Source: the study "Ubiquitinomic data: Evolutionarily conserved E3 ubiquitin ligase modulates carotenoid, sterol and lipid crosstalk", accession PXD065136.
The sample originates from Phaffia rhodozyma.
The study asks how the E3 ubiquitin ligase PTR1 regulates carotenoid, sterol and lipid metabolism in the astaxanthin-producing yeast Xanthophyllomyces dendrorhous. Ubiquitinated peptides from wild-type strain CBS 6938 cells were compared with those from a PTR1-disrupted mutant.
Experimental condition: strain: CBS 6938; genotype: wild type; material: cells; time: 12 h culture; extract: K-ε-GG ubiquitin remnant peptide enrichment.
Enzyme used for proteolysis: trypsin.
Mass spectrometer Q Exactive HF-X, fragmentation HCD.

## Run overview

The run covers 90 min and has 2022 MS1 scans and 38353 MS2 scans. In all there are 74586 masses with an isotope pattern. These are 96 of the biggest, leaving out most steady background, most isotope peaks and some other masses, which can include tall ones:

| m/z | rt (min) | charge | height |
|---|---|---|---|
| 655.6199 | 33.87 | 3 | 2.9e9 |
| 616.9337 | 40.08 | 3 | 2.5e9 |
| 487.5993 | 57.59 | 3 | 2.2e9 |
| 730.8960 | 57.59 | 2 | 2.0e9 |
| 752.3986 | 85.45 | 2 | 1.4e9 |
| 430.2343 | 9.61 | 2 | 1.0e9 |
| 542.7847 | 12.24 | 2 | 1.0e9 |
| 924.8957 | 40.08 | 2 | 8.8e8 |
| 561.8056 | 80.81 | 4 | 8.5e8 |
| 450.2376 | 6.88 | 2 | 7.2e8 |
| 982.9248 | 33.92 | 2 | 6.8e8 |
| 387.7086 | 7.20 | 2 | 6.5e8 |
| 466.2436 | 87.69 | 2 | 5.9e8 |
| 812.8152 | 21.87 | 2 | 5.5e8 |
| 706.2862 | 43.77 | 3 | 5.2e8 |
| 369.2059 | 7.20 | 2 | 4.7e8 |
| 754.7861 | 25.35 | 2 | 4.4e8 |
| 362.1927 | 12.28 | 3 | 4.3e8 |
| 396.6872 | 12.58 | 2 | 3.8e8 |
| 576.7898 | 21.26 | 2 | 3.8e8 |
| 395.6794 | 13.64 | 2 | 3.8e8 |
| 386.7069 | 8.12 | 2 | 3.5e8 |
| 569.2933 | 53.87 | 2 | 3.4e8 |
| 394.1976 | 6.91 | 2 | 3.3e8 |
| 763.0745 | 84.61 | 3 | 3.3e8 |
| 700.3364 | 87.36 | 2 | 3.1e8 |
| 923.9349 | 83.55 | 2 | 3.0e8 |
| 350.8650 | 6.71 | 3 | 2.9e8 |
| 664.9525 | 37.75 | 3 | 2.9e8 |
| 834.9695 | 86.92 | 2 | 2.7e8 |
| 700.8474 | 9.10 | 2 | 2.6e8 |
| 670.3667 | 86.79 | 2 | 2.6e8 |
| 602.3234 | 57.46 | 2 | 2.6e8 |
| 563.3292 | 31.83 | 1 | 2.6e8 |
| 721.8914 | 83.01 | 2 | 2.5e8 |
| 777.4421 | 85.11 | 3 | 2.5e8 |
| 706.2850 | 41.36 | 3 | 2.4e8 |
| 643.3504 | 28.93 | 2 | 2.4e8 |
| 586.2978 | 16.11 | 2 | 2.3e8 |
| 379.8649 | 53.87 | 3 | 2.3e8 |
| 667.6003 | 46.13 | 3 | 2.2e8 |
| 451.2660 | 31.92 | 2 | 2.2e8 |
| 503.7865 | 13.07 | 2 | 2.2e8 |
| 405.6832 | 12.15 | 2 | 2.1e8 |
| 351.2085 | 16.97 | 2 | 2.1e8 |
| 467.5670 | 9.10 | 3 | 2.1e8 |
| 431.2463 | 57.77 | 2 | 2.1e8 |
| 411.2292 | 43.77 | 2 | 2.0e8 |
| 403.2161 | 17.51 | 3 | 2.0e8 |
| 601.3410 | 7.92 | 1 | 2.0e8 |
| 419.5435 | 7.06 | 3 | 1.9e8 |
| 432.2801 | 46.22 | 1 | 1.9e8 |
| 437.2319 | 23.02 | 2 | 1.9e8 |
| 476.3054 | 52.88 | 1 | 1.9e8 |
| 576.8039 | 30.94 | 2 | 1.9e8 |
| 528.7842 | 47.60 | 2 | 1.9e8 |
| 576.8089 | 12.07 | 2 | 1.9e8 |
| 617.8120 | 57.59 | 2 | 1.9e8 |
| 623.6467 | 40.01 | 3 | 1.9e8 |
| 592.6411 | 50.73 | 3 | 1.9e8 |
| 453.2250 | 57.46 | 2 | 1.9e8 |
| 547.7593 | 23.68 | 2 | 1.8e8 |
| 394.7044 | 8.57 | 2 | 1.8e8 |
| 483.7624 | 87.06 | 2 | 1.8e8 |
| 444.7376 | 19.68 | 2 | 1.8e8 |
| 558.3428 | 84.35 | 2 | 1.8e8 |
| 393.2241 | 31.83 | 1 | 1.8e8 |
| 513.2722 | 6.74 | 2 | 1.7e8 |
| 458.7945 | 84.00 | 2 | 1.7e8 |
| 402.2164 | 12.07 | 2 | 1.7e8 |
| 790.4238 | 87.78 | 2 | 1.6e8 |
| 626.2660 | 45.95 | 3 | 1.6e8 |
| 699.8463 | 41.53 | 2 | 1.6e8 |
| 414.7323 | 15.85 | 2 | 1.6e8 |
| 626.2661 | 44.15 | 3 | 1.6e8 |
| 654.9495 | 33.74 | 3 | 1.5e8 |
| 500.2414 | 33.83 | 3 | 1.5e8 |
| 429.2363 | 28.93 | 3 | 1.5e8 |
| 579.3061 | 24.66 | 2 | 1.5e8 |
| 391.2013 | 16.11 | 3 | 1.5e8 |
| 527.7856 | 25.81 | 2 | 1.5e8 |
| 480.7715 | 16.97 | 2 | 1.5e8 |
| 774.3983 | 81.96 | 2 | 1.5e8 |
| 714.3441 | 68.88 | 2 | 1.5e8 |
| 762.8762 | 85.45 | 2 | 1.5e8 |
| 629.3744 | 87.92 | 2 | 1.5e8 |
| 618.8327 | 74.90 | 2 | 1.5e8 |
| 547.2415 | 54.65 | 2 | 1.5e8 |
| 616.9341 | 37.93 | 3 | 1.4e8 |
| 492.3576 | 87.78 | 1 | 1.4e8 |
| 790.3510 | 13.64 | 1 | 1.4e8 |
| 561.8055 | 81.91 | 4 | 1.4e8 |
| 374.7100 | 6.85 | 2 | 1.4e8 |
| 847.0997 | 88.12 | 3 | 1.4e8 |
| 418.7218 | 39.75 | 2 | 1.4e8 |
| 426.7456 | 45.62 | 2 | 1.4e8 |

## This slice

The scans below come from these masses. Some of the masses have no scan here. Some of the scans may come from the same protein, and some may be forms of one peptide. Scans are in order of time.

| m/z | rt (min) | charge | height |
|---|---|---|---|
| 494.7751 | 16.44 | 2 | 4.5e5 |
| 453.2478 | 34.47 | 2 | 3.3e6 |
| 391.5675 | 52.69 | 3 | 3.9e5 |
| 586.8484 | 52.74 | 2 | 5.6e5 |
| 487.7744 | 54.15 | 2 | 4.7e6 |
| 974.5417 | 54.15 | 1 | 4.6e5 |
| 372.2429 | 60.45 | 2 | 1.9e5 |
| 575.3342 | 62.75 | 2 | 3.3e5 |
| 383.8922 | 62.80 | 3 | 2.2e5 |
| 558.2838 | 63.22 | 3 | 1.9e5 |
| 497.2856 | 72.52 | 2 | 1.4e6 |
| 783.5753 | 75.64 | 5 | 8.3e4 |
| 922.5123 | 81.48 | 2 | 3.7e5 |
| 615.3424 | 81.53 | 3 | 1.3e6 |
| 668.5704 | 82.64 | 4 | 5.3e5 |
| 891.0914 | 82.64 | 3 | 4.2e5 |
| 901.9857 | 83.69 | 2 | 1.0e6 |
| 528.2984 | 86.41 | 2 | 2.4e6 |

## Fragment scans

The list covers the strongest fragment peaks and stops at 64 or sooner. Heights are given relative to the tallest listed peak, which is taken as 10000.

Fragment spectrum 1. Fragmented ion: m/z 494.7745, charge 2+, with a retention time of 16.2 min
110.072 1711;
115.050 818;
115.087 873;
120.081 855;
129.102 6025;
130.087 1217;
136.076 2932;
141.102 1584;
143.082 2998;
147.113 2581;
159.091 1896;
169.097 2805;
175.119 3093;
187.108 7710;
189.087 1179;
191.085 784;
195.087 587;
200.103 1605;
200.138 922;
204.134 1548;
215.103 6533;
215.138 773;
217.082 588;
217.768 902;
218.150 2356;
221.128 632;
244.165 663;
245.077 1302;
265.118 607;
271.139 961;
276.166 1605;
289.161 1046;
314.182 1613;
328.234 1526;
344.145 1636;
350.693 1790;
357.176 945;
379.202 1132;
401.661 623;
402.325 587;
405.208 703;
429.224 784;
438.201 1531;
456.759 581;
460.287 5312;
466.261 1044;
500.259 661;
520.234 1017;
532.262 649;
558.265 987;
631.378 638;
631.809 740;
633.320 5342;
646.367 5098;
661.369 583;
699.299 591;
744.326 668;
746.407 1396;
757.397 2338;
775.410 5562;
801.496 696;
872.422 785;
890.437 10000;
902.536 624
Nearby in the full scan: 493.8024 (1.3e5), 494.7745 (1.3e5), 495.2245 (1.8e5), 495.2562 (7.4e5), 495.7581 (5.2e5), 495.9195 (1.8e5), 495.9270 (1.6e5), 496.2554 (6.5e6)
Likeliest peptide: K(gg)ILDETR
Match confidence: 90%
Ion assignments:
633.32 → y(5)
175.12 → y(1)
276.17 → y(2)
328.23 → a(2)
746.41 → y(6)
520.23 → y(4)
405.21 → y(3)

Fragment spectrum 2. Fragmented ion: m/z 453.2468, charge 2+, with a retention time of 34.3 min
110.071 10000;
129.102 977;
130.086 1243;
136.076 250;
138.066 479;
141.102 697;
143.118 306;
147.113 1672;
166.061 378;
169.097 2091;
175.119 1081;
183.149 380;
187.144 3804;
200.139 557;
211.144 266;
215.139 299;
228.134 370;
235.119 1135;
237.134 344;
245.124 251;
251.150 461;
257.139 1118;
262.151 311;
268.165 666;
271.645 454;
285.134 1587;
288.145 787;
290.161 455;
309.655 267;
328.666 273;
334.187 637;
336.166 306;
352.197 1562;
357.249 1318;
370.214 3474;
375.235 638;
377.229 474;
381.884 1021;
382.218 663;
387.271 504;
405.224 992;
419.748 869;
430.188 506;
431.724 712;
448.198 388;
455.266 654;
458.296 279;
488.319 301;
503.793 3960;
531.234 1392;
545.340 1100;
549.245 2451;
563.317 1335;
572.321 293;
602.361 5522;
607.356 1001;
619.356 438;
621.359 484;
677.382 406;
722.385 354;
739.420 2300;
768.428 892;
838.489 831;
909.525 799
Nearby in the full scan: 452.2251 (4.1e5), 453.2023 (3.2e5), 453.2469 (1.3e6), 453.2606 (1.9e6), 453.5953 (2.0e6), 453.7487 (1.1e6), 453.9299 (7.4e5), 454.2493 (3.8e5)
Likeliest peptide: HFYTPIK
Match confidence: 99%
Ion assignments:
110.07 → imm(H)
549.25 → b(4)
147.11 → y(1)
285.13 → b(2)
531.23 → b(4)-H2O
357.25 → y(3)
130.09 → y(1)-NH3
257.14 → a(2)
129.10 → y(1)-H2O
768.43 → y(6)
430.19 → b(3)-H2O
621.36 → y(5)
448.20 → b(3)
458.30 → y(4)
136.08 → imm(Y)

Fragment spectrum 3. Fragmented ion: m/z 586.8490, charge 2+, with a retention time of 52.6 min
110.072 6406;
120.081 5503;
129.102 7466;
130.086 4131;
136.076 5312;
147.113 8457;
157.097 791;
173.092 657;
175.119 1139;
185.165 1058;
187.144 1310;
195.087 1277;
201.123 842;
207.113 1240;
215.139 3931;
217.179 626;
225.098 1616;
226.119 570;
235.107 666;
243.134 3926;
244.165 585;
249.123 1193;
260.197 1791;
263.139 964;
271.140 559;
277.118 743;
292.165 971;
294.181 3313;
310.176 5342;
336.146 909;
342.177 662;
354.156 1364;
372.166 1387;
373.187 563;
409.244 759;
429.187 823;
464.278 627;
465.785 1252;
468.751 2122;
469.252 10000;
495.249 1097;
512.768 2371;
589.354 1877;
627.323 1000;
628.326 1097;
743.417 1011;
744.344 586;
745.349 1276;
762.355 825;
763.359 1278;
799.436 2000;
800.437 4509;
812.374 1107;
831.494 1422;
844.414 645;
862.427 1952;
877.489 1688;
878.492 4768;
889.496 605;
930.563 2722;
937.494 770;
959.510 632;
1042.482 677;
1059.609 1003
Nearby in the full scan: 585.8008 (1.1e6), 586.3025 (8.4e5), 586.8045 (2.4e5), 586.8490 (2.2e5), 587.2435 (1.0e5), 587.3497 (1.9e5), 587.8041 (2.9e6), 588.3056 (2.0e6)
Likeliest peptide: IEVK(gg)SLEIK
Match confidence: 99%
Ion assignments:
147.11 → y(1)
129.10 → y(1)-H2O
130.09 → y(1)-NH3
215.14 → a(2)
243.13 → b(2)
930.56 → y(7)
589.35 → y(5)
260.20 → y(2)
831.49 → y(6)
465.79 → y(7)++
1059.61 → y(8)

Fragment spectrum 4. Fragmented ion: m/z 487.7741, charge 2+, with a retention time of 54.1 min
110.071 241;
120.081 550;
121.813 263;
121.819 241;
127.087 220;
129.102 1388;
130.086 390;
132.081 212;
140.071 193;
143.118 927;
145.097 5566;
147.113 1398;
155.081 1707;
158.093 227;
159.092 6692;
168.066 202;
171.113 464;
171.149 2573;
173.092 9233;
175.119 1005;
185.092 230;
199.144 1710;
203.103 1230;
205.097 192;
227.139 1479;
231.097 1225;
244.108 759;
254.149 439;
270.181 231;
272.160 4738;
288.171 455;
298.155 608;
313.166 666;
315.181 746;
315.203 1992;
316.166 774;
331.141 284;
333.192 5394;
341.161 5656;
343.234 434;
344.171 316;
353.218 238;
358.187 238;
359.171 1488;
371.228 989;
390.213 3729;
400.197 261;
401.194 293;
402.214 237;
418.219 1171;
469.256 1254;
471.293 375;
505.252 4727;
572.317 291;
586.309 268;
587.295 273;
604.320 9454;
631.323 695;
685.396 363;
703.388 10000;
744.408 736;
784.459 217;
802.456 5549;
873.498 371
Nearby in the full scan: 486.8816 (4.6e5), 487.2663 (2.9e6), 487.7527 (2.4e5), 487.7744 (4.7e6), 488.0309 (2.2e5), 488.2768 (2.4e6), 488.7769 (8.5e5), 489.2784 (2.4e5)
Likeliest peptide: TAVVVSGWR
Match confidence: 99%
Ion assignments:
703.39 → y(6)
604.32 → y(5)
173.09 → b(2)
159.09 → imm(W)
145.10 → a(2)
802.46 → y(7)
272.16 → b(3)
505.25 → y(4)
171.15 → internal VV-CO
199.14 → internal VV
155.08 → b(2)-H2O
418.22 → y(3)
175.12 → y(1)
371.23 → b(4)
143.12 → internal AV-CO
244.11 → internal GW
171.11 → internal AV
254.15 → b(3)-H2O
343.23 → a(4)
873.50 → y(8)
344.17 → y(2)-NH3
401.19 → y(3)-NH3
331.14 → internal SGW
587.30 → y(5)-NH3
586.31 → y(5)-H2O
353.22 → b(4)-H2O
270.18 → internal AVV
158.09 → y(1)-NH3

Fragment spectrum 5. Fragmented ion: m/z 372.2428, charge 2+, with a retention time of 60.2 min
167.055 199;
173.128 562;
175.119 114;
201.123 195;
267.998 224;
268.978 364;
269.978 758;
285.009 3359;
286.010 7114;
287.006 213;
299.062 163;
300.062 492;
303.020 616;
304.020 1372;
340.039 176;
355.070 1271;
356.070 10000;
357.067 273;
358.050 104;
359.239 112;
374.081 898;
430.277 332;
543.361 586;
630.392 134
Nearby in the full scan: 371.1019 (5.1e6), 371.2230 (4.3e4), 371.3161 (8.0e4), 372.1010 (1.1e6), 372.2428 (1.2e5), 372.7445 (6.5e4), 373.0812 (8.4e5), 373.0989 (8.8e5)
Likeliest peptide: ISLAALR
Match confidence: 90%
Ion assignments:
543.36 → y(5)
173.13 → a(2)
430.28 → y(4)
201.12 → b(2)
630.39 → y(6)
175.12 → y(1)
359.24 → y(3)

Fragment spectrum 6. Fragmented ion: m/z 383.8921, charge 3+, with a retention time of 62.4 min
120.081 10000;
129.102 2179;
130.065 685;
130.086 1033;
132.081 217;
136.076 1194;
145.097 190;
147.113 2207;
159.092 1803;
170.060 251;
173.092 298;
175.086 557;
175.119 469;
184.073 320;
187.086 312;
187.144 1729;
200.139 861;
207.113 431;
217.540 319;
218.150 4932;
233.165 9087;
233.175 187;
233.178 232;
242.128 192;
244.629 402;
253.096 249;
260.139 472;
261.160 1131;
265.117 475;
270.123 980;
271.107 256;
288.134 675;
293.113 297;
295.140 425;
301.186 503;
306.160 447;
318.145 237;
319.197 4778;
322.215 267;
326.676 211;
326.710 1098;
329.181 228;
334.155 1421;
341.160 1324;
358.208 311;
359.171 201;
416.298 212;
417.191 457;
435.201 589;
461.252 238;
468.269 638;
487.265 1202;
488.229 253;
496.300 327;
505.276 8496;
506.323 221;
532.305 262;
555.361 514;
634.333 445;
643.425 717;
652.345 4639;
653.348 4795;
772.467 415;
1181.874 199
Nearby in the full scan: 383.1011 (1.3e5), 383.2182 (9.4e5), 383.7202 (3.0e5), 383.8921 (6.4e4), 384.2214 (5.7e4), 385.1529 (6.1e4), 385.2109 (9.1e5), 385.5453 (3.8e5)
Likeliest peptide: TLYENLLKR
Match confidence: 90%
Ion assignments:
187.14 → a(2)
136.08 → imm(Y)
200.14 → y(3)-NH3++
643.43 → y(5)
468.27 → y(7)++
175.12 → y(1)
772.47 → y(6)
322.22 → y(5)++
416.30 → y(3)

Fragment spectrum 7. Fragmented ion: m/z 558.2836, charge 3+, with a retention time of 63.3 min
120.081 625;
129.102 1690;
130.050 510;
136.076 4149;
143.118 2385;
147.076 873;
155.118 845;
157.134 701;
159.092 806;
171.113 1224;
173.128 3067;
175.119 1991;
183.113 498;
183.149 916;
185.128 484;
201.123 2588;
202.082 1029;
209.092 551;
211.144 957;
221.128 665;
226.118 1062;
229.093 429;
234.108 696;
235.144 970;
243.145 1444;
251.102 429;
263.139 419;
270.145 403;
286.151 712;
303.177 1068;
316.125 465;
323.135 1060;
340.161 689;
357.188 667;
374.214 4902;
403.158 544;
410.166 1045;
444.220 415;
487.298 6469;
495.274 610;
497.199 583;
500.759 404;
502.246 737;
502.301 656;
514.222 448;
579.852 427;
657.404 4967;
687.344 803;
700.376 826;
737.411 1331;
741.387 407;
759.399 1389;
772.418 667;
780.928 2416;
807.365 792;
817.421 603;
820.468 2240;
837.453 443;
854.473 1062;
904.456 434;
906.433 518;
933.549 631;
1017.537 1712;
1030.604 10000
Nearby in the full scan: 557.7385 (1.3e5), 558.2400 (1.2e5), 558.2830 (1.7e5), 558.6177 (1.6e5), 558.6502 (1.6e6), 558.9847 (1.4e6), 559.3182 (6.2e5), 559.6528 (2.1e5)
Likeliest peptide: GIEPPAYWPSK(gg)EGK
Match confidence: 30%
Also possible: GIEPPAYWPSKEGK(gg), probability 25%
Localization is not certain.
Ion assignments for the first candidate:
136.08 → imm(Y)
143.12 → a(2)
129.10 → y(1)-H2O
759.40 → y(6)
171.11 → b(2)
159.09 → imm(W)
687.34 → y(11)++
741.39 → y(6)-H2O
Likely co-fragmented peptide: LSSNNKPLYVALAQR (3+, m/z 558.65): y(1) 175.12, b(2) 201.12, y(2) 303.18, y(3) 374.21, y(4) 487.30, y(6) 657.40, y(7) 820.47, b(8) 854.47, y(8) 933.55, b(9) 1017.54, y(9) 1030.60

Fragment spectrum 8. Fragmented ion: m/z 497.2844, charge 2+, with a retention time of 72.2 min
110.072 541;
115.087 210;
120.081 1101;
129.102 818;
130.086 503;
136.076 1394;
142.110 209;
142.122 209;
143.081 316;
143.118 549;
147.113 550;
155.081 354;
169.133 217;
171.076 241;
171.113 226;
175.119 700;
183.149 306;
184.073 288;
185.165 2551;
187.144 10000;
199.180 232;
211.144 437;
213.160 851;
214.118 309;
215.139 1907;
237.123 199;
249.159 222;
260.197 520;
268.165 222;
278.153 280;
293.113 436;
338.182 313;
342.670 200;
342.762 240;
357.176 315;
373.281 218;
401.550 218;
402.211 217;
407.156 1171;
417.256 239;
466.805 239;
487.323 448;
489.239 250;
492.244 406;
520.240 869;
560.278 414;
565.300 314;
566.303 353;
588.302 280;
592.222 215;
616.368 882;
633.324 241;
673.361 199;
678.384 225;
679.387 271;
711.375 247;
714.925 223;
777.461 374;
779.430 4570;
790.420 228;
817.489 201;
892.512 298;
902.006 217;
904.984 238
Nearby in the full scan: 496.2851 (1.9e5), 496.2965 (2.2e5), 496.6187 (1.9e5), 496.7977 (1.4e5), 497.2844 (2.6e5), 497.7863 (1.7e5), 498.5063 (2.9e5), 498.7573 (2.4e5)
Against scan 6, the neutral mass is about 156.10 Da lighter. Moved by the same mass: that scan's y(3) to 260.20 (y(2) here), y(5) to 487.32 (y(4) here), y(6) to 616.37 (y(5) here).
Likeliest peptide: TLYENLLK
Match confidence: 99%
Ion assignments:
187.14 → a(2)
779.43 → y(6)
215.14 → b(2)
136.08 → imm(Y)
407.16 → internal YEN
616.37 → y(5)
520.24 → internal LYEN
129.10 → y(1)-H2O
147.11 → y(1)
260.20 → y(2)
130.09 → y(1)-NH3
487.32 → y(4)
293.11 → internal YE
357.18 → internal ENL
892.51 → y(7)
489.24 → b(4)-H2O
373.28 → y(3)

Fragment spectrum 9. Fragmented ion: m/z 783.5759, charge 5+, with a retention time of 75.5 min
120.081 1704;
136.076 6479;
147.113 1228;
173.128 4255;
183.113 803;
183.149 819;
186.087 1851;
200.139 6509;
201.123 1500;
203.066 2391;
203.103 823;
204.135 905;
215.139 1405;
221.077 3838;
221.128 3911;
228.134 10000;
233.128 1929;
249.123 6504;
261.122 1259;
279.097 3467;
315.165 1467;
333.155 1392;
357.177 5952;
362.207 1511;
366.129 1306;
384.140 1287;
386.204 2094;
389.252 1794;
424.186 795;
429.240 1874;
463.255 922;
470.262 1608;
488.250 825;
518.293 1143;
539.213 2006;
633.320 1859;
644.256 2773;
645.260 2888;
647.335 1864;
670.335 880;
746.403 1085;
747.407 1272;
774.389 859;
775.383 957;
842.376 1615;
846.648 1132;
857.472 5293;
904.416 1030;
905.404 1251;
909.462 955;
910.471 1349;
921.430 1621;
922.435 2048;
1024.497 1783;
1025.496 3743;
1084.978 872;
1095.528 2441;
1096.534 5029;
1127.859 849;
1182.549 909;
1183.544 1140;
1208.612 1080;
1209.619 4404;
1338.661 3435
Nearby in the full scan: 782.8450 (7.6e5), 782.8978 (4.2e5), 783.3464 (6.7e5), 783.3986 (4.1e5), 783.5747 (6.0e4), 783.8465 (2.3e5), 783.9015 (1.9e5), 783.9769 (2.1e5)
Likeliest peptide: SLNAFPEDALADDAHDNAHHPIASSSK(gg)MPIGESGIGK
Match confidence: 90%
Ion assignments:
857.47 → y(9)
173.13 → a(2)
386.20 → b(4)
429.24 → y(9)++
647.34 → y(7)
120.08 → imm(F)
201.12 → b(2)
315.17 → b(3)
147.11 → y(1)
204.14 → y(2)
1127.86 → y(32)+++
183.11 → b(2)-H2O

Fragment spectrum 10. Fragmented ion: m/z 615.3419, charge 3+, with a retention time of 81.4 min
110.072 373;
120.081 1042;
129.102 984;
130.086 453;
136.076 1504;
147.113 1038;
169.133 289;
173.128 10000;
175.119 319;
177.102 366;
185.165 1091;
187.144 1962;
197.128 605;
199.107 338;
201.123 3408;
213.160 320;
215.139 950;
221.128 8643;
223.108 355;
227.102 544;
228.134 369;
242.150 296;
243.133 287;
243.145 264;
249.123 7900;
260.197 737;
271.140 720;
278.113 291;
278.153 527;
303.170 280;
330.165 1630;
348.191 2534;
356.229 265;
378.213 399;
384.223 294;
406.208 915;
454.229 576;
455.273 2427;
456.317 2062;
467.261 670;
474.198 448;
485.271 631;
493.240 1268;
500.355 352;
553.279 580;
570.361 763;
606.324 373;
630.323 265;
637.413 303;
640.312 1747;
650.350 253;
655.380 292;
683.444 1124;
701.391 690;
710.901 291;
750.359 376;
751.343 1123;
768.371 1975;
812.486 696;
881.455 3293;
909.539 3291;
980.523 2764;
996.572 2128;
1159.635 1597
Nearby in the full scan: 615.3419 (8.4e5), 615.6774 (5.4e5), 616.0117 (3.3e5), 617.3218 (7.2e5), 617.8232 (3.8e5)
Likeliest peptide: SLEIK(gg)YSPELNPVLK
Match confidence: 99%
Ion assignments:
173.13 → a(2)
201.12 → b(2)
909.54 → y(8)
455.27 → y(8)++
996.57 → y(9)
456.32 → y(4)
330.17 → b(3)
1159.64 → y(10)
136.08 → imm(Y)
493.24 → internal K(gg)YS
683.44 → y(6)
147.11 → y(1)
129.10 → y(1)-H2O
570.36 → y(5)
260.20 → y(2)
812.49 → y(7)
701.39 → y(11)++
467.26 → internal EIK(gg)-H2O
485.27 → internal EIK(gg)
454.23 → internal PELN
130.09 → y(1)-NH3
606.32 → internal IK(gg)YS
650.35 → internal PELNPV
Likely co-fragmented peptide: TFVIQSGFAMK (2+, m/z 614.82): b(2) 249.12, y(2) 278.15, b(3) 348.19, y(5) 553.28, y(6) 640.31, y(7) 768.37, y(8) 881.46, y(9) 980.52

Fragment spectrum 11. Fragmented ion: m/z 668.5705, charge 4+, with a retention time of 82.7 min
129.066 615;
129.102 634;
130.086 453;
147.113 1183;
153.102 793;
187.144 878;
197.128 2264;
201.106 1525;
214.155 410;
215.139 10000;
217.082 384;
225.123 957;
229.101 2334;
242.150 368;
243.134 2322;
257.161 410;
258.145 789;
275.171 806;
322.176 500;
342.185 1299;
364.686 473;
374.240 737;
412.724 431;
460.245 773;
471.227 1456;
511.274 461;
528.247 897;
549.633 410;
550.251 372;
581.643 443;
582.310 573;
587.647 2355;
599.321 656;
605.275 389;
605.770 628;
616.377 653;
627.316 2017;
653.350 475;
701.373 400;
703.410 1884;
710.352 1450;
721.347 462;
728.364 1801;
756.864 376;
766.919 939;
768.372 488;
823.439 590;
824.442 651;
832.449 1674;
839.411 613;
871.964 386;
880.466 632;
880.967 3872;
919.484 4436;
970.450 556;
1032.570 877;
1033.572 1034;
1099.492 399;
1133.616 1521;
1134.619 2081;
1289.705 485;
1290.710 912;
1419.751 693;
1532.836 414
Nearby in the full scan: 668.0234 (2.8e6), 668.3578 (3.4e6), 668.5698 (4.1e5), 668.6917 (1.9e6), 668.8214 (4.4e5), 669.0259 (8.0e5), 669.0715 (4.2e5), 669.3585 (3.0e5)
Likeliest peptide: QLC(cam)EK(gg)SGELATLQEMADAAHQAR
Match confidence: 90%
Ion assignments:
225.12 → b(2)-NH3
605.77 → y(11)-NH3++
839.41 → y(8)
582.31 → y(5)
970.45 → y(9)
768.37 → y(7)
653.35 → y(6)
721.35 → y(13)++
511.27 → y(4)
214.16 → a(2)
1099.49 → y(10)
605.28 → y(11)-H2O++
756.86 → y(14)++
550.25 → y(10)++
242.15 → b(2)

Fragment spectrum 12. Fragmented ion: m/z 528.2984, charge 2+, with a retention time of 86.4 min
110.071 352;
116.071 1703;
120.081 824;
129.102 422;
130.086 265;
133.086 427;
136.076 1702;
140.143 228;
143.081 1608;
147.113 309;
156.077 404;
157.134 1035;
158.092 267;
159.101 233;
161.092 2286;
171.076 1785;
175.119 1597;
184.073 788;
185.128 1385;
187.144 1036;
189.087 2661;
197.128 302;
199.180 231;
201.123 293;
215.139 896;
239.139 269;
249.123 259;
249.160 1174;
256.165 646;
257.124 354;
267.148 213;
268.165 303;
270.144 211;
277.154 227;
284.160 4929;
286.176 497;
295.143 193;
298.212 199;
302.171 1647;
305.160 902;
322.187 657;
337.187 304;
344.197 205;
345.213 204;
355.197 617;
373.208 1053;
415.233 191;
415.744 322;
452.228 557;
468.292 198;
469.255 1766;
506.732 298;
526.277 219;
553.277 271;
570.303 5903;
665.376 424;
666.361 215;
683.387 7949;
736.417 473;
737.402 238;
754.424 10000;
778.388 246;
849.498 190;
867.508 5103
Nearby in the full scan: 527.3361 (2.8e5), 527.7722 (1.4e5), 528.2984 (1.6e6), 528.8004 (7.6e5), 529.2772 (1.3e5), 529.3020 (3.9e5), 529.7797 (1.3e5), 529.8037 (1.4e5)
Likeliest peptide: STLALTFFR
Match confidence: 99%
Ion assignments:
754.42 → y(6)
683.39 → y(5)
570.30 → y(4)
867.51 → y(7)
284.16 → b(3)-H2O
189.09 → b(2)
161.09 → a(2)
171.08 → b(2)-H2O
469.26 → y(3)
302.17 → b(3)
175.12 → y(1)
185.13 → internal LA
373.21 → b(4)
187.14 → internal TL-CO
157.13 → internal LA-CO
305.16 → y(2)-NH3
215.14 → internal TL
120.08 → imm(F)
322.19 → y(2)
355.20 → b(4)-H2O
452.23 → y(3)-NH3
286.18 → internal TLA
736.42 → y(6)-H2O
665.38 → y(5)-H2O
268.17 → internal TLA-H2O
197.13 → internal TL-H2O
553.28 → y(4)-NH3
158.09 → y(1)-NH3
249.12 → internal TF
737.40 → y(6)-NH3
666.36 → y(5)-NH3
267.15 → internal FF-CO
345.21 → a(4)
298.21 → internal LAL
295.14 → internal FF
849.50 → y(7)-H2O

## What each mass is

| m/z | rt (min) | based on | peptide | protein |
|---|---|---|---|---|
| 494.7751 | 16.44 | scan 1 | K(gg)ILDETR | Multidrug resistance-associated protein/mitoxantrone resistance protein, ABC superfamily (A0A0F7SW77) |
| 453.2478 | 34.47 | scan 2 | HFYTPIK | Multidrug resistance-associated protein/mitoxantrone resistance protein, ABC superfamily (A0A0F7SW77) |
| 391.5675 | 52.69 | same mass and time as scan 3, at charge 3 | IEVK(gg)SLEIK | Multidrug resistance-associated protein/mitoxantrone resistance protein, ABC superfamily (A0A0F7SW77) |
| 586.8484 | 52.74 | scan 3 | IEVK(gg)SLEIK | Multidrug resistance-associated protein/mitoxantrone resistance protein, ABC superfamily (A0A0F7SW77) |
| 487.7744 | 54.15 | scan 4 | TAVVVSGWR | Multidrug resistance-associated protein/mitoxantrone resistance protein, ABC superfamily (A0A0F7SW77) |
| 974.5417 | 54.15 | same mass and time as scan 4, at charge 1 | TAVVVSGWR | Multidrug resistance-associated protein/mitoxantrone resistance protein, ABC superfamily (A0A0F7SW77) |
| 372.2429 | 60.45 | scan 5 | ISLAALR | Multidrug resistance-associated protein/mitoxantrone resistance protein, ABC superfamily (A0A0F7SW77) |
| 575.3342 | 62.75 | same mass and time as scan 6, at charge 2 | TLYENLLKR | Multidrug resistance-associated protein/mitoxantrone resistance protein, ABC superfamily (A0A0F7SW77) |
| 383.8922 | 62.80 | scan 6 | TLYENLLKR | Multidrug resistance-associated protein/mitoxantrone resistance protein, ABC superfamily (A0A0F7SW77) |
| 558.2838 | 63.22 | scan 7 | GIEPPAYWPSK(gg)EGK (only a guess) | Multidrug resistance-associated protein/mitoxantrone resistance protein, ABC superfamily (A0A0F7SW77), if the peptide is right |
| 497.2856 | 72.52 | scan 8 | TLYENLLK | Multidrug resistance-associated protein/mitoxantrone resistance protein, ABC superfamily (A0A0F7SW77) |
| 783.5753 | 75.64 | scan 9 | SLNAFPEDALADDAHDNAHHPIASSSK(gg)MPIGESGIGK | Multidrug resistance-associated protein/mitoxantrone resistance protein, ABC superfamily (A0A0F7SW77) |
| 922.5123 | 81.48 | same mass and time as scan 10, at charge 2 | SLEIK(gg)YSPELNPVLK | Multidrug resistance-associated protein/mitoxantrone resistance protein, ABC superfamily (A0A0F7SW77) |
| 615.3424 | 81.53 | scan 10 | SLEIK(gg)YSPELNPVLK | Multidrug resistance-associated protein/mitoxantrone resistance protein, ABC superfamily (A0A0F7SW77) |
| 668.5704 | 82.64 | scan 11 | QLC(cam)EK(gg)SGELATLQEMADAAHQAR | Multidrug resistance-associated protein/mitoxantrone resistance protein, ABC superfamily (A0A0F7SW77) |
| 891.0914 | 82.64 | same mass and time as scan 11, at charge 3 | QLC(cam)EK(gg)SGELATLQEMADAAHQAR | Multidrug resistance-associated protein/mitoxantrone resistance protein, ABC superfamily (A0A0F7SW77) |
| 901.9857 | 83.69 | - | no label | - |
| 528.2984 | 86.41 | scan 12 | STLALTFFR | Multidrug resistance-associated protein/mitoxantrone resistance protein, ABC superfamily (A0A0F7SW77) |

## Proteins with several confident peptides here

- Scans 1, 2, 3, 4, 5, 6, 8, 9, 10, 11 and 12: 11 peptides of Multidrug resistance-associated protein/mitoxantrone resistance protein, ABC superfamily (A0A0F7SW77, Phaffia rhodozyma). These scans cover residues 290-296, 309-317, 996-1032, 1056-1062, 1217-1225, 1463-1481, 1504-1512, 1531-1537 and 1737-1759 of its 1772 residues. Scan 7 may belong here too.